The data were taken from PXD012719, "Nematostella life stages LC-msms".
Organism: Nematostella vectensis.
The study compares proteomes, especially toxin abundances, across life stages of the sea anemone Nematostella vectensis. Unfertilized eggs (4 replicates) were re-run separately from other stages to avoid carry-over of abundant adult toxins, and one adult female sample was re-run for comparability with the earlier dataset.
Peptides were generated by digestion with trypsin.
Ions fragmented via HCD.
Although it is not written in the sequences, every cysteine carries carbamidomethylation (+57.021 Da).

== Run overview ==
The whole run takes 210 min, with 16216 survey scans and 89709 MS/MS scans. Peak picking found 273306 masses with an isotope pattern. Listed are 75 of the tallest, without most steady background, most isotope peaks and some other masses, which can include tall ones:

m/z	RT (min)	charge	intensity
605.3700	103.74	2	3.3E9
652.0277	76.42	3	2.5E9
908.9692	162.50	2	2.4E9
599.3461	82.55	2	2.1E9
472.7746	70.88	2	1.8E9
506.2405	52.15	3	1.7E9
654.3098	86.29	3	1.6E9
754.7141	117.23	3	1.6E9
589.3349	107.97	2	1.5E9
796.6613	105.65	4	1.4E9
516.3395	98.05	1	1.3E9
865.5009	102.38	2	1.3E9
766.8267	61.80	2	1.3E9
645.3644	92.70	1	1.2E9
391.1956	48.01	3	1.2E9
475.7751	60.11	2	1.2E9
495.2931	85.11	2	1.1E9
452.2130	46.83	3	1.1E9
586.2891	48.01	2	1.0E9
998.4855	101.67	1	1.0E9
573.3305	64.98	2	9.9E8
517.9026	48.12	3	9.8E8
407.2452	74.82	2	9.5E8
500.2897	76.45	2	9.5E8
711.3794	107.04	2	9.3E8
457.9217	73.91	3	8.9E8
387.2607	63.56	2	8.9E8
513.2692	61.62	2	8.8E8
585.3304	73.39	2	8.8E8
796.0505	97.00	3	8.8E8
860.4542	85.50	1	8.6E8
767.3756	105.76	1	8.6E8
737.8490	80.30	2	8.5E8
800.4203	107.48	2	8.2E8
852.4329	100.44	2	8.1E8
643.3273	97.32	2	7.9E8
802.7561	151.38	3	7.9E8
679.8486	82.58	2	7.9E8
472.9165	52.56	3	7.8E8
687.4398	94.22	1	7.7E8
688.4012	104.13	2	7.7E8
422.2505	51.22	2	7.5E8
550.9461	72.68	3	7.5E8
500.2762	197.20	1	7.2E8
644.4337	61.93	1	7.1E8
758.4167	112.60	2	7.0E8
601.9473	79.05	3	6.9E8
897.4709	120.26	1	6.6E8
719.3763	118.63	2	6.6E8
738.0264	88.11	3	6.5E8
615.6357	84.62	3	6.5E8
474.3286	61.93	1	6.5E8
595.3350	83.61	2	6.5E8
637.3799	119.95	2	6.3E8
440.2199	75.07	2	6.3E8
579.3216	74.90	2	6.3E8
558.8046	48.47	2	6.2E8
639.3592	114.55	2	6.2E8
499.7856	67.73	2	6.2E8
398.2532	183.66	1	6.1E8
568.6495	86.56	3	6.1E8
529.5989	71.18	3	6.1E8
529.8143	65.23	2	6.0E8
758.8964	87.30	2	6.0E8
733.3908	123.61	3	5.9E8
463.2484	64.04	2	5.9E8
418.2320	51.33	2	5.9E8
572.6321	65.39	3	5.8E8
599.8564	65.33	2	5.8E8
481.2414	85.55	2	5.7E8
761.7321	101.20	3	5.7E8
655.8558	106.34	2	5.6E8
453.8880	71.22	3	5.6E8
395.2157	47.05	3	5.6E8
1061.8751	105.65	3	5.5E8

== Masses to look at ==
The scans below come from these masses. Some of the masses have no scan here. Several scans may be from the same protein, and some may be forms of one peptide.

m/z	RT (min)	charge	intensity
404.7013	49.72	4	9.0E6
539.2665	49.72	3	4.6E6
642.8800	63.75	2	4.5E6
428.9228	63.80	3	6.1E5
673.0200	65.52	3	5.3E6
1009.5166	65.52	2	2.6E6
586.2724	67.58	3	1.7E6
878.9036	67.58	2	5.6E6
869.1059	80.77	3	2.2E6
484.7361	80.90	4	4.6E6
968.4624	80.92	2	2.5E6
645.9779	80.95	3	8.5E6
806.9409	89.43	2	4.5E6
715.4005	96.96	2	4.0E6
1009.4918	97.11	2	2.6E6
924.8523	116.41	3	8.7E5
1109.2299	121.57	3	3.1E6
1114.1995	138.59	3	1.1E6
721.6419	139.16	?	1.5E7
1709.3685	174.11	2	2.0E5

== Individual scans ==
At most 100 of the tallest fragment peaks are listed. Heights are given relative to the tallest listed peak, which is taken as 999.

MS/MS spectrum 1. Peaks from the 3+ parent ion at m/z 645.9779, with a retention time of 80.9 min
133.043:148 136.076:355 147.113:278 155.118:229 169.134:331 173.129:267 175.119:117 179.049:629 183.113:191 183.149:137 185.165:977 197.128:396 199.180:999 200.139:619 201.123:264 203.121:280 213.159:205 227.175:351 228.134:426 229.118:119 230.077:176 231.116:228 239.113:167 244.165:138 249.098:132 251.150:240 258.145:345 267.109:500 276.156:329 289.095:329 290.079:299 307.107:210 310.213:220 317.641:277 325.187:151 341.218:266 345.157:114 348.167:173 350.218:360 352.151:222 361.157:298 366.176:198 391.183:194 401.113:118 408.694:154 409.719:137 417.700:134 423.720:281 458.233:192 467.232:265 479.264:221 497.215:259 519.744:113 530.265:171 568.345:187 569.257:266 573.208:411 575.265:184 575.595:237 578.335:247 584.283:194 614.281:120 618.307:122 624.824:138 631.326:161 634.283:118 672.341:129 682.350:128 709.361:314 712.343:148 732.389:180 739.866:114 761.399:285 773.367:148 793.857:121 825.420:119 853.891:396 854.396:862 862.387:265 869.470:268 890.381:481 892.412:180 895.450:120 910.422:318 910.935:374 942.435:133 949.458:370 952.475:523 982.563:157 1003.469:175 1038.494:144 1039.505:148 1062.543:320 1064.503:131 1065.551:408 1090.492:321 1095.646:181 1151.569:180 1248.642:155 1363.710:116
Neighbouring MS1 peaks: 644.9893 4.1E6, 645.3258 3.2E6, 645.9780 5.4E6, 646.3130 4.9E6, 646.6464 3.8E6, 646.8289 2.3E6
Ranked matches:
- VIHEVMHSLGFLHEQC - 0.99
From: Metalloendopeptidase (NEMVEDRAFT_v1g130750, A7ST63)
Matched peaks:
- 179.049: y1
- 307.107: y2
- 573.208: y4
- 890.381: y7
- 1003.469: y8
- 1090.492: y9
- 614.281: y10++
- 793.857: y13++
- 862.387: y14++
- 213.159: b2
- 350.218: b3
- 479.264: b4
- 578.335: b5
- 709.361: b6
- 423.720: b7++
- 467.232: b8++
- 1363.710: b12
- 682.350: b12++
- 289.095: y2-H2O
- 290.079: y2-NH3
- 910.422: y15-NH3++
- 458.233: b8-H2O++
- 185.165: a2
- 258.145: internal-SLG
- 348.167: internal-HEV-H2O
- 366.176: internal-HEV
- 497.215: internal-HEVM
- 133.043: Imm-C(cam)

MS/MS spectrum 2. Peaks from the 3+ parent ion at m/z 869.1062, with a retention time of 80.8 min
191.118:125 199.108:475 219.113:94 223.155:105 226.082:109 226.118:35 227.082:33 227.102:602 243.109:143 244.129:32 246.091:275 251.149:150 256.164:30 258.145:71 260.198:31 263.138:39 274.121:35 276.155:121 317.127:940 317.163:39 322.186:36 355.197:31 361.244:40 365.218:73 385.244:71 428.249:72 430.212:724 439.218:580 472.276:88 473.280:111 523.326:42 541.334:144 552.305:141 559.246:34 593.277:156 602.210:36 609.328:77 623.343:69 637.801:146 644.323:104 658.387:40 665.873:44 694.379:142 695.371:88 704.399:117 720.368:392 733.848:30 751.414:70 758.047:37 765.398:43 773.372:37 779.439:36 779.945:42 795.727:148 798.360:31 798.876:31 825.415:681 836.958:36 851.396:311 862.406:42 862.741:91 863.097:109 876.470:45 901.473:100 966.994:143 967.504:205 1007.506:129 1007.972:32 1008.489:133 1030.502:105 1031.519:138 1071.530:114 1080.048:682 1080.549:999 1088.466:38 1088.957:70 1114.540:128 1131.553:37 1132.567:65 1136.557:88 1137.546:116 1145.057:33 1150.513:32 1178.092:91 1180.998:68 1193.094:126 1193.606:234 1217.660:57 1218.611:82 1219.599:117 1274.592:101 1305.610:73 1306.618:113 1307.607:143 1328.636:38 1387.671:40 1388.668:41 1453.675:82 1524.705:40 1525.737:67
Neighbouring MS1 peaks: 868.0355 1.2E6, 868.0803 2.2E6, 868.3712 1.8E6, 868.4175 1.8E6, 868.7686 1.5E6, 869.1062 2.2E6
Ranked matches:
- FAPEPEMEDIETRPEKETITLK via the M+2 peak - 0.90
From: PDZ domain-containing protein (NEMVEDRAFT_v1g10117, A7SS78)
Matched peaks:
- 260.198: y2
- 361.244: y3
- 658.387: y11++
- 779.439: y13++
- 836.958: y14++
- 901.473: y15++
- 966.994: y16++
- 1031.519: y17++
- 1080.048: y18++
- 1193.094: y20++
- 795.727: y20+++
- 219.113: b2
- 472.276: y8-H2O++
- 1071.530: y18-NH3++
- 1219.599: y21-H2O++
- 191.118: a2
- 779.945: y13++ isotope
- 967.504: y16++ isotope
- 1080.549: y18++ isotope
- 1193.606: y20++ isotope

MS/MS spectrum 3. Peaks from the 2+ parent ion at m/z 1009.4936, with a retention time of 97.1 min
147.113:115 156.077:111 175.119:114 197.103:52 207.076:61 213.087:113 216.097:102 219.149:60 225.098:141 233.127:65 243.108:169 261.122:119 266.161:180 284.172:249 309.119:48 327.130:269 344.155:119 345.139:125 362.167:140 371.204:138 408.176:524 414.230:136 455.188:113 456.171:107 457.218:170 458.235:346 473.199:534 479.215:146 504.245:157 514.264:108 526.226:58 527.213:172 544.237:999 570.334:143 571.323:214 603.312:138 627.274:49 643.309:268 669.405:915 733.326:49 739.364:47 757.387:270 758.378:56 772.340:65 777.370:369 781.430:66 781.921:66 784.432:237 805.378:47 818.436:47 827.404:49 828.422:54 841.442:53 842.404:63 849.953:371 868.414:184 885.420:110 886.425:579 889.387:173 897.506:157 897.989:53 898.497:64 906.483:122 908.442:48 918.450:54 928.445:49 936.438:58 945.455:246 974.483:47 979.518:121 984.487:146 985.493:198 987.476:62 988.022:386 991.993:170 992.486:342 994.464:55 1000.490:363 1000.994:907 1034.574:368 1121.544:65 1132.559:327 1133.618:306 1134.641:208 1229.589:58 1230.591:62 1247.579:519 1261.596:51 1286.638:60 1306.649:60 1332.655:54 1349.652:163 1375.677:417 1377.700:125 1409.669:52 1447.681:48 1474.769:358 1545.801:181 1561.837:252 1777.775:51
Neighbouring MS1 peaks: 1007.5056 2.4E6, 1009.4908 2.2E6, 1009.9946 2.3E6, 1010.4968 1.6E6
Ranked matches:
- [+42.0106]-STNQAVKDFVEGEISSHK - 0.99
From: Glutaredoxin-2, mitochondrial (NEMVEDRAFT_v1g227249, A7SJ69)
Matched peaks:
- 147.113: y1
- 284.172: y2
- 371.204: y3
- 458.235: y4
- 571.323: y5
- 757.387: y7
- 985.493: y9
- 1247.579: y11
- 1375.677: y12
- 1474.769: y13
- 1545.801: y14
- 345.139: b3
- 473.199: b4
- 544.237: b5
- 643.309: b6
- 886.425: b8
- 1132.559: b10
- 1261.596: b11
- 1447.681: b13
- 936.438: b17++
- 266.161: y2-H2O
- 739.364: y7-H2O
- 1229.589: y11-H2O
- 828.422: y15-H2O++
- 213.087: b2-H2O
- 327.130: b3-H2O
- 455.188: b4-H2O
- 456.171: b4-NH3
- 526.226: b5-H2O
- 527.213: b5-NH3
- 868.414: b8-H2O
- 1000.490: parent-H2O++
- 1000.994: parent-NH3++
- 197.103: internal-SH-CO
- 216.097: internal-TN
- 225.098: internal-SH
- 243.108: internal-NQ
- 344.155: internal-TNQ
- 1230.591: y11-H2O isotope

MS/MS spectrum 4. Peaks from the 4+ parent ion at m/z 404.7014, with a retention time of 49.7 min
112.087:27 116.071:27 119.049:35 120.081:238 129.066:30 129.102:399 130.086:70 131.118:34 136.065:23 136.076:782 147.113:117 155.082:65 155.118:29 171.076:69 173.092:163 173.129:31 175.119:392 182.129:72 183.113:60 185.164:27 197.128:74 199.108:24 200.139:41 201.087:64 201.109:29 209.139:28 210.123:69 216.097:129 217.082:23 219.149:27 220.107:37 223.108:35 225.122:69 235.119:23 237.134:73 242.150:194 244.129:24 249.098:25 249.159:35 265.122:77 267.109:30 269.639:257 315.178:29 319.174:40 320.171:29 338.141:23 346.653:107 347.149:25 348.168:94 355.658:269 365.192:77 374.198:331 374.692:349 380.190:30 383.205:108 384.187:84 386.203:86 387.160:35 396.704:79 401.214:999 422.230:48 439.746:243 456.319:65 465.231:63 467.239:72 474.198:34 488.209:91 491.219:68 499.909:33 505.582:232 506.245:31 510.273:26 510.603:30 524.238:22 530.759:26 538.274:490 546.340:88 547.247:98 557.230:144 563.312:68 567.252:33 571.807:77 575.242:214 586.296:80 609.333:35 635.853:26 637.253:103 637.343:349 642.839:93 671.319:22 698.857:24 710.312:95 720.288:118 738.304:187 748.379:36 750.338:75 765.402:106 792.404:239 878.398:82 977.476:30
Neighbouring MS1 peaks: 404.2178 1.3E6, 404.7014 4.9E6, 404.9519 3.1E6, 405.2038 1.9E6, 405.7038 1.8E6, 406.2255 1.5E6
Ranked matches:
- TDRDSYIQVHPER - 0.99
From: Metalloendopeptidase (NEMVEDRAFT_v1g130750, A7ST63)
Matched peaks:
- 175.119: y1
- 401.214: y3
- 201.109: y3++
- 538.274: y4
- 269.639: y4++
- 637.343: y5
- 319.174: y5++
- 765.402: y6
- 383.205: y6++
- 439.746: y7++
- 467.239: y11+++
- 505.582: y12+++
- 217.082: b2
- 488.209: b4
- 575.242: b5
- 738.304: b6
- 384.187: y3-NH3
- 748.379: y6-NH3
- 374.198: y6-H2O++
- 374.692: y6-NH3++
- 557.230: b5-H2O
- 720.288: b6-H2O
- 530.759: b9-H2O++
- 547.247: a5
- 710.312: a6
- 209.139: internal-VH-CO
- 235.119: internal-HP
- 237.134: internal-VH
- 242.150: internal-IQ
- 365.192: internal-QVH
- 387.160: internal-DRD
- 474.198: internal-DRDS
- 112.087: Imm-R-NH3
- 136.076: Imm-Y

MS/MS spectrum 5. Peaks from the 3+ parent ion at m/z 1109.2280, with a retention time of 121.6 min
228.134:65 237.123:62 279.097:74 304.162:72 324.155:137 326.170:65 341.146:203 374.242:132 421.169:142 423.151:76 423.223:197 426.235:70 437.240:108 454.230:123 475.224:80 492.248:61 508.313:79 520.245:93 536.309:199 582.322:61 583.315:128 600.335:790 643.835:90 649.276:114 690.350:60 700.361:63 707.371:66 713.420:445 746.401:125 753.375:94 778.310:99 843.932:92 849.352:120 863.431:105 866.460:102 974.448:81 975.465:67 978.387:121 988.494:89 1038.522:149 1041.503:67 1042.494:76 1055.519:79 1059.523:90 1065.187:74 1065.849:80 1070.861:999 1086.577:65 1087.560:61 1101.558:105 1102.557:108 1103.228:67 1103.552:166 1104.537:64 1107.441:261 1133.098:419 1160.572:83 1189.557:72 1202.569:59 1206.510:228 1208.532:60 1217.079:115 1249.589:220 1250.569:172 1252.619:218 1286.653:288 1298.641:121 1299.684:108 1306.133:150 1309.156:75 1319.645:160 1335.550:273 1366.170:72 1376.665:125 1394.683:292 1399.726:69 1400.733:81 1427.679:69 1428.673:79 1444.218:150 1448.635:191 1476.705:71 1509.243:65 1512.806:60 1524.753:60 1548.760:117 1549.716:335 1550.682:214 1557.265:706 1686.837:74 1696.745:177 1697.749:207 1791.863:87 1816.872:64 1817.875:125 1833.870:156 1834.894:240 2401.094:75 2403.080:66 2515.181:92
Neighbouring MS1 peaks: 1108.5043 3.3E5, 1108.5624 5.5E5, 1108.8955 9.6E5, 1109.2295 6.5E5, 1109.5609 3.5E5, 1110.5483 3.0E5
Ranked matches:
- LPPEVGNLANLQEFDISRNDICDIPENIK via the M+2 peak - 0.90
From: PDZ domain-containing protein (NEMVEDRAFT_v1g10117, A7SS78)
Matched peaks:
- 374.242: y3
- 600.335: y5
- 713.420: y6
- 988.494: y8
- 1101.558: y9
- 1686.837: y14
- 843.932: y14++
- 1217.079: y20++
- 1252.619: y21++
- 1309.156: y22++
- 1366.170: y23++
- 1394.683: y24++
- 1444.218: y25++
- 1557.265: y27++
- 1070.861: y28+++
- 437.240: b4
- 536.309: b5
- 707.371: b7
- 1306.133: b23++
- 582.322: y5-H2O
- 583.315: y5-NH3
- 1548.760: y27-NH3++
- 690.350: b7-NH3
- 1103.552: b20-NH3++
- 508.313: a5
- 1102.557: parent-H2O+++
- 324.155: internal-PPE
- 326.170: internal-PEV
- 341.146: internal-PEN
- 423.223: internal-PPEV
- 454.230: internal-IPEN

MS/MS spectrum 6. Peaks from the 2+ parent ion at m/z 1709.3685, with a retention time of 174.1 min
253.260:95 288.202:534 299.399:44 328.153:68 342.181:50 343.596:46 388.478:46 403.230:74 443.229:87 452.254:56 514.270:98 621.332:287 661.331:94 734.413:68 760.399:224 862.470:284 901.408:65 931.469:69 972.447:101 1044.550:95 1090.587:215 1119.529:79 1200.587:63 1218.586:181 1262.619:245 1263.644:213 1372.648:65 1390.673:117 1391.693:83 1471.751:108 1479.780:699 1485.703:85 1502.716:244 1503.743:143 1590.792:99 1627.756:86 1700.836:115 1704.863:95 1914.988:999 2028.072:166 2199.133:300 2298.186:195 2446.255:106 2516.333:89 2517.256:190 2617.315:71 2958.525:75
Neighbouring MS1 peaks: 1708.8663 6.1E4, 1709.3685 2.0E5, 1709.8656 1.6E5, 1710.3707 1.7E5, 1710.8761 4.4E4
Ranked matches:
- MPTEPPFTAFVGNLPINTVQGDLDQIFADLR via the M+1 peak - 0.99
From: Eukaryotic translation initiation factor 4H (NEMVEDRAFT_v1g58243, A7S9E2)
Matched peaks:
- 288.202: y2
- 403.230: y3
- 621.332: y5
- 734.413: y6
- 862.470: y7
- 1090.587: y9
- 1262.619: y11
- 1390.673: y12
- 1590.792: y14
- 1704.863: y15
- 1914.988: y17
- 2028.072: y18
- 2199.133: y20
- 2298.186: y21
- 2516.333: y23
- 2617.315: y24
- 2958.525: y27
- 1479.780: y27++
- 901.408: b8
- 972.447: b9
- 1119.529: b10
- 1218.586: b11
- 1502.716: b14
- 1471.751: y13-H2O
- 1200.587: b11-H2O
- 1372.648: b13-NH3
- 1485.703: b14-NH3
- 342.181: internal-PPF
- 443.229: internal-PPFT
- 661.331: internal-PPFTAF

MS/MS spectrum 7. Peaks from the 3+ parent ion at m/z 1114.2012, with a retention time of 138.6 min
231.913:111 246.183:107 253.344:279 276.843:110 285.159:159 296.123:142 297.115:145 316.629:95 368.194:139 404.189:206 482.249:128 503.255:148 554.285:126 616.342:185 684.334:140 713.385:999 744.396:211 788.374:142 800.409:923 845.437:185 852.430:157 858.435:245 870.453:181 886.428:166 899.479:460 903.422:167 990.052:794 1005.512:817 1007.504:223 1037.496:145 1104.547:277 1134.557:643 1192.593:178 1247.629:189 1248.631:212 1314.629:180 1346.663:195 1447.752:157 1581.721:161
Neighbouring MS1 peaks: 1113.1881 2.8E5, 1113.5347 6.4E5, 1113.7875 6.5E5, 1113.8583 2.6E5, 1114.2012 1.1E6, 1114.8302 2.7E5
Ranked matches:
- FKGFCYVEFEDPESLTAALEFNGALVNDR via the M+2 peak - 0.90
From: Eukaryotic translation initiation factor 4H (NEMVEDRAFT_v1g58243, A7S9E2)
Matched peaks:
- 404.189: y3
- 503.255: y4
- 616.342: y5
- 744.396: y7
- 858.435: y8
- 1005.512: y9
- 1134.557: y10
- 1247.629: y11
- 1007.504: y19-H2O++
- 1248.631: y11 isotope

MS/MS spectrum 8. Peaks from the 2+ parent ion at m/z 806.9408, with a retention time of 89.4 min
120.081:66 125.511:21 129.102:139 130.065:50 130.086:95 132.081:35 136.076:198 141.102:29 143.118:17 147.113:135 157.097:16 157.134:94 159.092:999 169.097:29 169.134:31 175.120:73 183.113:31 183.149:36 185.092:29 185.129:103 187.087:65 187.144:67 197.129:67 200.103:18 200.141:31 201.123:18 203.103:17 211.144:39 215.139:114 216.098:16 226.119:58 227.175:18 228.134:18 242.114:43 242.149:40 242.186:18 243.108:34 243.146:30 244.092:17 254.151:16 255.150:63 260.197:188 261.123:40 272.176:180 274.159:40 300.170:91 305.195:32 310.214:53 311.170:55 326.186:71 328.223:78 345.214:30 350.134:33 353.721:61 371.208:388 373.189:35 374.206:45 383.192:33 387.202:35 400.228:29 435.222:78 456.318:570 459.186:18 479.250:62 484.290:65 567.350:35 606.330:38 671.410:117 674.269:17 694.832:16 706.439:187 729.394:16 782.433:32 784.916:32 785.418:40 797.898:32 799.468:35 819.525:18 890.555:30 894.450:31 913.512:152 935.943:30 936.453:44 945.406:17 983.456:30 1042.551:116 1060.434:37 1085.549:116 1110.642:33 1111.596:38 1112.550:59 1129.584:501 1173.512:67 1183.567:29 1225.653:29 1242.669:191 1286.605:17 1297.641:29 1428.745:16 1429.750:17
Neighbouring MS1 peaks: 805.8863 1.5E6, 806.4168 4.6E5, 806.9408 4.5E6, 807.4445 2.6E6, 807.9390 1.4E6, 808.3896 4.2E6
Ranked matches:
- ALWLSENQSQPVLK - 0.99
From: PDZ domain-containing protein (NEMVEDRAFT_v1g10117, A7SS78)
Matched peaks:
- 147.113: y1
- 260.197: y2
- 456.318: y4
- 671.410: y6
- 799.468: y7
- 913.512: y8
- 1042.551: y9
- 1129.584: y10
- 1242.669: y11
- 1428.745: y12
- 185.129: b2
- 371.208: b3
- 484.290: b4
- 129.102: y1-H2O
- 130.086: y1-NH3
- 242.186: y2-H2O
- 567.350: y5-NH3
- 1112.550: y10-NH3
- 1225.653: y11-NH3
- 157.134: a2
- 169.134: internal-PV-CO
- 183.113: internal-LS-H2O
- 197.129: internal-PV
- 201.123: internal-LS
- 216.098: internal-QS
- 226.119: internal-QP
- 243.108: internal-NQ
- 244.092: internal-EN
- 272.176: internal-LW-CO
- 300.170: internal-LW
- 310.214: internal-PVL
- 387.202: internal-WLS
- 459.186: internal-SENQ
- 159.092: Imm-W
- 1429.750: y12 isotope

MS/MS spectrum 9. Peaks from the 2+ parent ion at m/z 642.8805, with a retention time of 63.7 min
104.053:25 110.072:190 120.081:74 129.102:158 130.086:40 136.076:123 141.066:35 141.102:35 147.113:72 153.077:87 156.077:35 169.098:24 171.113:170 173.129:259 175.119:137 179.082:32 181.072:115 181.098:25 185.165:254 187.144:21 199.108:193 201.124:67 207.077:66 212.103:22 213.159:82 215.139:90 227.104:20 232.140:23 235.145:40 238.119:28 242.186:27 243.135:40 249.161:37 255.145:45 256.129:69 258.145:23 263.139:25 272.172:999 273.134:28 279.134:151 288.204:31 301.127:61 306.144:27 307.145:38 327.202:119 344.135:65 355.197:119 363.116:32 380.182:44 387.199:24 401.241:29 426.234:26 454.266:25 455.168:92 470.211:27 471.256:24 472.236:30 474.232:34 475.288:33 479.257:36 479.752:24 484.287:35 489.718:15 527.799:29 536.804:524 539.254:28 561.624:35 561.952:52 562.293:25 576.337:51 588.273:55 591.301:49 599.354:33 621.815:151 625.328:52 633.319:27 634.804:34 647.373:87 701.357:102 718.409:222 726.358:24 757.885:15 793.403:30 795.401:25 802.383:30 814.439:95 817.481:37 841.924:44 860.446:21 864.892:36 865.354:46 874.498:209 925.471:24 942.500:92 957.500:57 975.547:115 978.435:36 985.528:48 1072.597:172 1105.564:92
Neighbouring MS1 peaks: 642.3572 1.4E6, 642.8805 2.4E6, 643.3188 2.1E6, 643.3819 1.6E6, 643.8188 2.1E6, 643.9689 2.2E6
Ranked matches:
- IVPTGVAATTNLK - 0.99
From: PDZ domain-containing protein (NEMVEDRAFT_v1g10117, A7SS78)
Matched peaks:
- 147.113: y1
- 475.288: y4
- 576.337: y5
- 647.373: y6
- 718.409: y7
- 817.481: y8
- 874.498: y9
- 975.547: y10
- 1072.597: y11
- 536.804: y11++
- 213.159: b2
- 129.102: y1-H2O
- 130.086: y1-NH3
- 242.186: y2-H2O
- 527.799: y11-H2O++
- 185.165: a2
- 238.119: internal-PTG-H2O
- 256.129: internal-PTG
- 258.145: internal-TGV
- 355.197: internal-VPTG
- 426.234: internal-PTGVA

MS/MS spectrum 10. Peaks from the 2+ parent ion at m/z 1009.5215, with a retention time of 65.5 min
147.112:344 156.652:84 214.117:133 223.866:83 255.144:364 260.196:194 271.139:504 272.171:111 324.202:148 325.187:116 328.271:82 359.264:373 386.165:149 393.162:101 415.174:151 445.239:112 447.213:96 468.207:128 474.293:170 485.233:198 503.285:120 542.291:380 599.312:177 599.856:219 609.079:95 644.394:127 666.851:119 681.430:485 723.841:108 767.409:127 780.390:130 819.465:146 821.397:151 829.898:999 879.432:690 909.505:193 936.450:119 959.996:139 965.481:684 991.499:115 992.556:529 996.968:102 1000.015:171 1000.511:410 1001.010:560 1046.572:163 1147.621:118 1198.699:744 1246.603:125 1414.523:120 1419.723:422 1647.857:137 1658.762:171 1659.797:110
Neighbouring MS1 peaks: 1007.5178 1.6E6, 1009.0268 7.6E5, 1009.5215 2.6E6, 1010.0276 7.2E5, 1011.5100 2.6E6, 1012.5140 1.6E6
Ranked matches:
- VNGVDISNATHHQAVDVLK via the M+1 peak - 0.90
From: PDZ domain-containing protein (NEMVEDRAFT_v1g10117, A7SS78)
Matched peaks:
- 147.112: y1
- 260.196: y2
- 359.264: y3
- 474.293: y4
- 644.394: y6
- 909.505: y8
- 1046.572: y9
- 1147.621: y10
- 666.851: y12++
- 1419.723: y13
- 1647.857: y15
- 214.117: b2
- 271.139: b3
- 485.233: b5
- 1658.762: b16
- 829.898: b16++
- 879.432: b17++
- 468.207: b5-NH3
- 1000.015: parent-H2O++
- 1000.511: parent-NH3++
- 386.165: internal-NGVD
- 1001.010: parent-NH3++ isotope

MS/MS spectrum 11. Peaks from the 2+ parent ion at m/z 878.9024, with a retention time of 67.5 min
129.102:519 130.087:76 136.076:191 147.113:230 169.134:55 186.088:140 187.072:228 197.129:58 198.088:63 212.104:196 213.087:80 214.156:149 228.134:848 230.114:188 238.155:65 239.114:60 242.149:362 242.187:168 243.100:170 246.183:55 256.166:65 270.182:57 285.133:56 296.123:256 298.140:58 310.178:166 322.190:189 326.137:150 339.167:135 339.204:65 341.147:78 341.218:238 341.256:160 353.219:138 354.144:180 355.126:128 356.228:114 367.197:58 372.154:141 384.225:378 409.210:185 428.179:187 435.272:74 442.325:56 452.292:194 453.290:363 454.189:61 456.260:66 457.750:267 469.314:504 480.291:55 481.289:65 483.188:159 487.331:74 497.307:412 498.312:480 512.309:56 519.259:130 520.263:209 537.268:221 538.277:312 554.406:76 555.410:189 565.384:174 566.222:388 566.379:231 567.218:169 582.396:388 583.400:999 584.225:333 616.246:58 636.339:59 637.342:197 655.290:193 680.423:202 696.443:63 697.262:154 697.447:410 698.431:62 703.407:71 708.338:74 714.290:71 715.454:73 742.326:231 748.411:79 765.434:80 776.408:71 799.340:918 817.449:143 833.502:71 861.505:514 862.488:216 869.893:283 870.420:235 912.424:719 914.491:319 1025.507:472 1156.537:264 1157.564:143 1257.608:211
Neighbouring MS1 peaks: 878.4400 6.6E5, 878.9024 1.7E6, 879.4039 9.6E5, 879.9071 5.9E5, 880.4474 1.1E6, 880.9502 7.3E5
Ranked matches:
- QGGEQTMILGSGCQYK - 0.99
From: Metalloendopeptidase (NEMVEDRAFT_v1g130750, A7ST63)
Matched peaks:
- 147.113: y1
- 310.178: y2
- 655.290: y5
- 742.326: y6
- 799.340: y7
- 912.424: y8
- 1025.507: y9
- 1156.537: y10
- 1257.608: y11
- 186.088: b2
- 372.154: b4
- 129.102: y1-H2O
- 130.087: y1-NH3
- 354.144: b4-H2O
- 355.126: b4-NH3
- 483.188: b5-NH3
- 584.225: b6-NH3
- 714.290: b7-H2O
- 869.893: parent-H2O++
- 136.076: Imm-Y

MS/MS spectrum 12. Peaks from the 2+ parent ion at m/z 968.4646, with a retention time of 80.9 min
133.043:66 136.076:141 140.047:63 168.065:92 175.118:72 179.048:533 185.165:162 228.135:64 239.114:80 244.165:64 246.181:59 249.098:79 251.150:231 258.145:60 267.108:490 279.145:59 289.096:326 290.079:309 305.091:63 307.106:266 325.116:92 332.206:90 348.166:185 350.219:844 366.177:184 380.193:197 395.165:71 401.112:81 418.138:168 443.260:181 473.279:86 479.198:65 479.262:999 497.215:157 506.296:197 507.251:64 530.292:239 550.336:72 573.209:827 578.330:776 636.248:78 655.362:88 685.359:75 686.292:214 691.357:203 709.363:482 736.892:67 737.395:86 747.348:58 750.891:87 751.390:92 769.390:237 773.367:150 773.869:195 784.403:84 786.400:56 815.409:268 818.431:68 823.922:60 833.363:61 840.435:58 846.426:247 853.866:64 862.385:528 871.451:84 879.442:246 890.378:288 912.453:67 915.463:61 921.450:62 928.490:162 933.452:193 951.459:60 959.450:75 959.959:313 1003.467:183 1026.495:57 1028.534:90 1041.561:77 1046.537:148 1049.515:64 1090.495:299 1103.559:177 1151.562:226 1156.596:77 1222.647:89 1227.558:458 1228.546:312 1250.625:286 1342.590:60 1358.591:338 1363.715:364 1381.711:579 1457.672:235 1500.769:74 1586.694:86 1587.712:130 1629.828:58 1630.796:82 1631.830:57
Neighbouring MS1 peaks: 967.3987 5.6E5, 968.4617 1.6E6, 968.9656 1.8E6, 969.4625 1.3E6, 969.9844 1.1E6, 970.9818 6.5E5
The same neutral mass as scan 1, in a different charge state and at about the same time. Recurring here: that scan's b12, y1, y2, y4, y7, y8, y9 and y14++.
Ranked matches:
- VIHEVMHSLGFLHEQC - 0.99
From: Metalloendopeptidase (NEMVEDRAFT_v1g130750, A7ST63)
Matched peaks:
- 179.048: y1
- 307.106: y2
- 573.209: y4
- 686.292: y5
- 833.363: y6
- 890.378: y7
- 1003.467: y8
- 1090.495: y9
- 1227.558: y10
- 1358.591: y11
- 1457.672: y12
- 1586.694: y13
- 862.385: y14++
- 350.219: b3
- 479.262: b4
- 578.330: b5
- 709.363: b6
- 846.426: b7
- 933.452: b8
- 1046.537: b9
- 1103.559: b10
- 1250.625: b11
- 1363.715: b12
- 1500.769: b13
- 750.891: b13++
- 1629.828: b14
- 815.409: b14++
- 879.442: b15++
- 289.096: y2-H2O
- 290.079: y2-NH3
- 418.138: y3-H2O
- 853.866: y14-NH3++
- 332.206: b3-H2O
- 691.357: b6-H2O
- 915.463: b8-H2O
- 1028.534: b9-H2O
- 185.165: a2
- 550.336: a5
- 818.431: a7
- 959.450: parent-H2O++
- 959.959: parent-NH3++
- 239.114: internal-HE-CO
- 249.098: internal-HE-H2O
- 251.150: internal-IH
- 258.145: internal-SLG
- 267.108: internal-HE
- 348.166: internal-HEV-H2O
- 366.177: internal-HEV
- 380.193: internal-IHE
- 395.165: internal-HEQ
- 497.215: internal-HEVM
- 133.043: Imm-C(cam)
- 751.390: b13++ isotope

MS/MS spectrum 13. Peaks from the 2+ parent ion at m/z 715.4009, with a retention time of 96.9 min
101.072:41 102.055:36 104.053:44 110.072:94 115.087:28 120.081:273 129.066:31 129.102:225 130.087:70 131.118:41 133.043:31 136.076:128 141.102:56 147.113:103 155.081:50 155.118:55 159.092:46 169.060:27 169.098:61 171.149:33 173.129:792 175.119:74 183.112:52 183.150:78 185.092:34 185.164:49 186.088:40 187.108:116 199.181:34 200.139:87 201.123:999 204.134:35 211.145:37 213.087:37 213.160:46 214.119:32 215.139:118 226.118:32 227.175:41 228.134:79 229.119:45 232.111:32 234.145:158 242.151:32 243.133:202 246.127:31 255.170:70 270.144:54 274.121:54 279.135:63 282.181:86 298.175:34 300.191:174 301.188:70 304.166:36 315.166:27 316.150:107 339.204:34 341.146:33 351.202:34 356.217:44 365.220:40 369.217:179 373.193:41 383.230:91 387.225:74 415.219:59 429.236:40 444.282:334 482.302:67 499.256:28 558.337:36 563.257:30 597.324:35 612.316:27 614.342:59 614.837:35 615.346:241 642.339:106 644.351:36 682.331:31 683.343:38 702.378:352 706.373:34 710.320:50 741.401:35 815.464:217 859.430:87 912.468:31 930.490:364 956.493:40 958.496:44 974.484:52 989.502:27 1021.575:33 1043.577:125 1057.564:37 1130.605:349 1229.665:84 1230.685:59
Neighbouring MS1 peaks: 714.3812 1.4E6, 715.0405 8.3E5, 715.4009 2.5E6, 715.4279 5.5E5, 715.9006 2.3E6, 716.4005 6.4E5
Ranked matches:
- SLVSLDLSGNPISK - 0.99
From: PDZ domain-containing protein (NEMVEDRAFT_v1g10117, A7SS78)
Matched peaks:
- 147.113: y1
- 234.145: y2
- 444.282: y4
- 702.378: y7
- 930.490: y9
- 1043.577: y10
- 1130.605: y11
- 1229.665: y12
- 201.123: b2
- 300.191: b3
- 387.225: b4
- 129.102: y1-H2O
- 130.087: y1-NH3
- 183.112: b2-H2O
- 282.181: b3-H2O
- 369.217: b4-H2O
- 482.302: b5-H2O
- 597.324: b6-H2O
- 173.129: a2
- 169.098: internal-VS-H2O
- 183.150: internal-PI-CO
- 185.164: internal-LV-CO
- 187.108: internal-VS
- 211.145: internal-PI
- 213.160: internal-LV
- 229.119: internal-LD
- 298.175: internal-PIS
- 316.150: internal-SLD
- 415.219: internal-VSLD
- 429.236: internal-SLDL

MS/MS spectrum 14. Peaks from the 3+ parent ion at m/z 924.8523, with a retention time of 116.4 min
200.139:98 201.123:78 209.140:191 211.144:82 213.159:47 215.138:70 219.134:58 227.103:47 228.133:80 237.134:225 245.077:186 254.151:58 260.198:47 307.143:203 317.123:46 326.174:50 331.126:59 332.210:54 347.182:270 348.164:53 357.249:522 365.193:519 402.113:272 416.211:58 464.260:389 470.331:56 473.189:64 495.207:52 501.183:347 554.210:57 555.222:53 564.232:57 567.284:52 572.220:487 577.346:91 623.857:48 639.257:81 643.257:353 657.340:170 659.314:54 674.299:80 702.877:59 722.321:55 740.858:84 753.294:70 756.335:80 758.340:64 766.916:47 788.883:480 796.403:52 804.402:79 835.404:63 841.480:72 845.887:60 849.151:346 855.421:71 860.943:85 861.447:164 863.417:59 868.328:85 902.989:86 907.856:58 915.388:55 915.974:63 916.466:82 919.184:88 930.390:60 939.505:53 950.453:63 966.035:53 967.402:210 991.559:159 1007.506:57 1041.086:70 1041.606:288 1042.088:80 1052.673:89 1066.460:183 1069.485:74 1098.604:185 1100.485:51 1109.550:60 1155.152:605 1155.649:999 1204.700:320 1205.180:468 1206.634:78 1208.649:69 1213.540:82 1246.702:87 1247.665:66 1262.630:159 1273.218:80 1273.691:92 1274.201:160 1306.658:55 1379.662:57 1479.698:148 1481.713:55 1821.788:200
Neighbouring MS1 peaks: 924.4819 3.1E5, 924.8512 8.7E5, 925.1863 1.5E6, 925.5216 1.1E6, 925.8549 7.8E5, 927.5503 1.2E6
Ranked matches:
- NLHVLDVSGNRLECLPLTIGTLPLK - 0.90
From: PDZ domain-containing protein (NEMVEDRAFT_v1g10117, A7SS78)
Matched peaks:
- 260.198: y2
- 357.249: y3
- 470.331: y4
- 1052.673: y10
- 991.559: y18++
- 1041.086: y19++
- 1098.604: y20++
- 1155.152: y21++
- 1204.700: y22++
- 1273.218: y23++
- 228.133: b2
- 365.193: b3
- 464.260: b4
- 577.346: b5
- 804.402: b14++
- 860.943: b15++
- 1208.649: b22++
- 347.182: b3-H2O
- 348.164: b3-NH3
- 861.447: b8-NH3
- 200.139: a2
- 919.184: parent-NH3+++
- 1155.649: y21++ isotope

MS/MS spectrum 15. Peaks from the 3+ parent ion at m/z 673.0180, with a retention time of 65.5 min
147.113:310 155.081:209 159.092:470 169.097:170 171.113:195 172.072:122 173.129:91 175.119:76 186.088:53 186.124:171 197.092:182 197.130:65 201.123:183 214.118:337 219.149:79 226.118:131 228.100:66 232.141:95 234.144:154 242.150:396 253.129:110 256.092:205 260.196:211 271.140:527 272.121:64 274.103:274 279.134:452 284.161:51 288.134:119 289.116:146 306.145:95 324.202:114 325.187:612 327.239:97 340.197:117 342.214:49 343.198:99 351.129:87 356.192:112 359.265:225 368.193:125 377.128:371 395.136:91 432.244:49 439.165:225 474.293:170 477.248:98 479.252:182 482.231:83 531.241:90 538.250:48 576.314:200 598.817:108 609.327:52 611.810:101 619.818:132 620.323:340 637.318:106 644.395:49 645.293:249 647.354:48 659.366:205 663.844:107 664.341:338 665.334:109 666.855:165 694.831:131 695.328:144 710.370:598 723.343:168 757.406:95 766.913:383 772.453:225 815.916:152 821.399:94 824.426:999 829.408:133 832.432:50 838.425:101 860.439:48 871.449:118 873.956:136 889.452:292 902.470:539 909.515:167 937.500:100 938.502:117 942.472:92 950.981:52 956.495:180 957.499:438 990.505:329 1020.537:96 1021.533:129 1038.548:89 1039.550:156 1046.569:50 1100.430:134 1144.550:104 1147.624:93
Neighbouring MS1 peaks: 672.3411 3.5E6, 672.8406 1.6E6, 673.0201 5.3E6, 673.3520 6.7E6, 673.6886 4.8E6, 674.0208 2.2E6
Ranked matches:
- VNGVDISNATHHQAVDVLK - 0.99
From: PDZ domain-containing protein (NEMVEDRAFT_v1g10117, A7SS78)
Matched peaks:
- 147.113: y1
- 260.196: y2
- 359.265: y3
- 474.293: y4
- 644.395: y6
- 772.453: y7
- 909.515: y8
- 1046.569: y9
- 1147.624: y10
- 666.855: y12++
- 710.370: y13++
- 766.913: y14++
- 824.426: y15++
- 873.956: y16++
- 902.470: y17++
- 214.118: b2
- 271.140: b3
- 815.916: y15-NH3++
- 950.981: y18-NH3++
- 197.092: b2-NH3
- 253.129: b3-H2O
- 186.124: a2
- 272.121: internal-GVD

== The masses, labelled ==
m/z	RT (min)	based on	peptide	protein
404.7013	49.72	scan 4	TDRDSYIQVHPER	Metalloendopeptidase (A7ST63)
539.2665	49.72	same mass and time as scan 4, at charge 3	TDRDSYIQVHPER	Metalloendopeptidase (A7ST63)
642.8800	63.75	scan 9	IVPTGVAATTNLK	PDZ domain-containing protein (A7SS78)
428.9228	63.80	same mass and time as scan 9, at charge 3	IVPTGVAATTNLK	PDZ domain-containing protein (A7SS78)
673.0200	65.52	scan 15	VNGVDISNATHHQAVDVLK	PDZ domain-containing protein (A7SS78)
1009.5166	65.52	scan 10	VNGVDISNATHHQAVDVLK via the M+1 peak	PDZ domain-containing protein (A7SS78)
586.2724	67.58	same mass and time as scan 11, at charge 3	QGGEQTMILGSGCQYK	Metalloendopeptidase (A7ST63)
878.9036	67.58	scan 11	QGGEQTMILGSGCQYK	Metalloendopeptidase (A7ST63)
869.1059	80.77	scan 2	FAPEPEMEDIETRPEKETITLK via the M+2 peak	PDZ domain-containing protein (A7SS78)
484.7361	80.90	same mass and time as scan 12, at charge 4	VIHEVMHSLGFLHEQC	Metalloendopeptidase (A7ST63)
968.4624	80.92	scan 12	VIHEVMHSLGFLHEQC	Metalloendopeptidase (A7ST63)
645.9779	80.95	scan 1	VIHEVMHSLGFLHEQC	Metalloendopeptidase (A7ST63)
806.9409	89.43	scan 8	ALWLSENQSQPVLK	PDZ domain-containing protein (A7SS78)
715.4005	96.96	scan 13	SLVSLDLSGNPISK	PDZ domain-containing protein (A7SS78)
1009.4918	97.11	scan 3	[+42.0106]-STNQAVKDFVEGEISSHK	Glutaredoxin-2, mitochondrial (A7SJ69)
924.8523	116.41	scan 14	NLHVLDVSGNRLECLPLTIGTLPLK	PDZ domain-containing protein (A7SS78)
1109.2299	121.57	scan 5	LPPEVGNLANLQEFDISRNDICDIPENIK via the M+2 peak	PDZ domain-containing protein (A7SS78)
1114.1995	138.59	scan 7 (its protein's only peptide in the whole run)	FKGFCYVEFEDPESLTAALEFNGALVNDR via the M+2 peak	Eukaryotic translation initiation factor 4H (A7S9E2) (rests on one peptide)
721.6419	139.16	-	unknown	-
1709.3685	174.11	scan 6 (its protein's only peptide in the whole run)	MPTEPPFTAFVGNLPINTVQGDLDQIFADLR via the M+1 peak	Eukaryotic translation initiation factor 4H (A7S9E2) (rests on one peptide)

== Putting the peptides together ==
- Scans 1, 4, 11 and 12: 3 peptides of Metalloendopeptidase (NEMVEDRAFT_v1g130750, A7ST63). These scans cover residues 48-63, 66-81 and 83-95 of its 103 residues.
- Scans 2, 5, 8, 9, 10, 13, 14 and 15: 7 peptides of PDZ domain-containing protein (NEMVEDRAFT_v1g10117, A7SS78). These scans cover residues 21-49, 53-66, 306-344, 624-642, 684-705 and 877-889 of its 1030 residues.
- Scans 6 and 7: 2 peptides of Eukaryotic translation initiation factor 4H (NEMVEDRAFT_v1g58243, A7S9E2). These scans cover residues 9-39 and 54-82 of its 96 residues.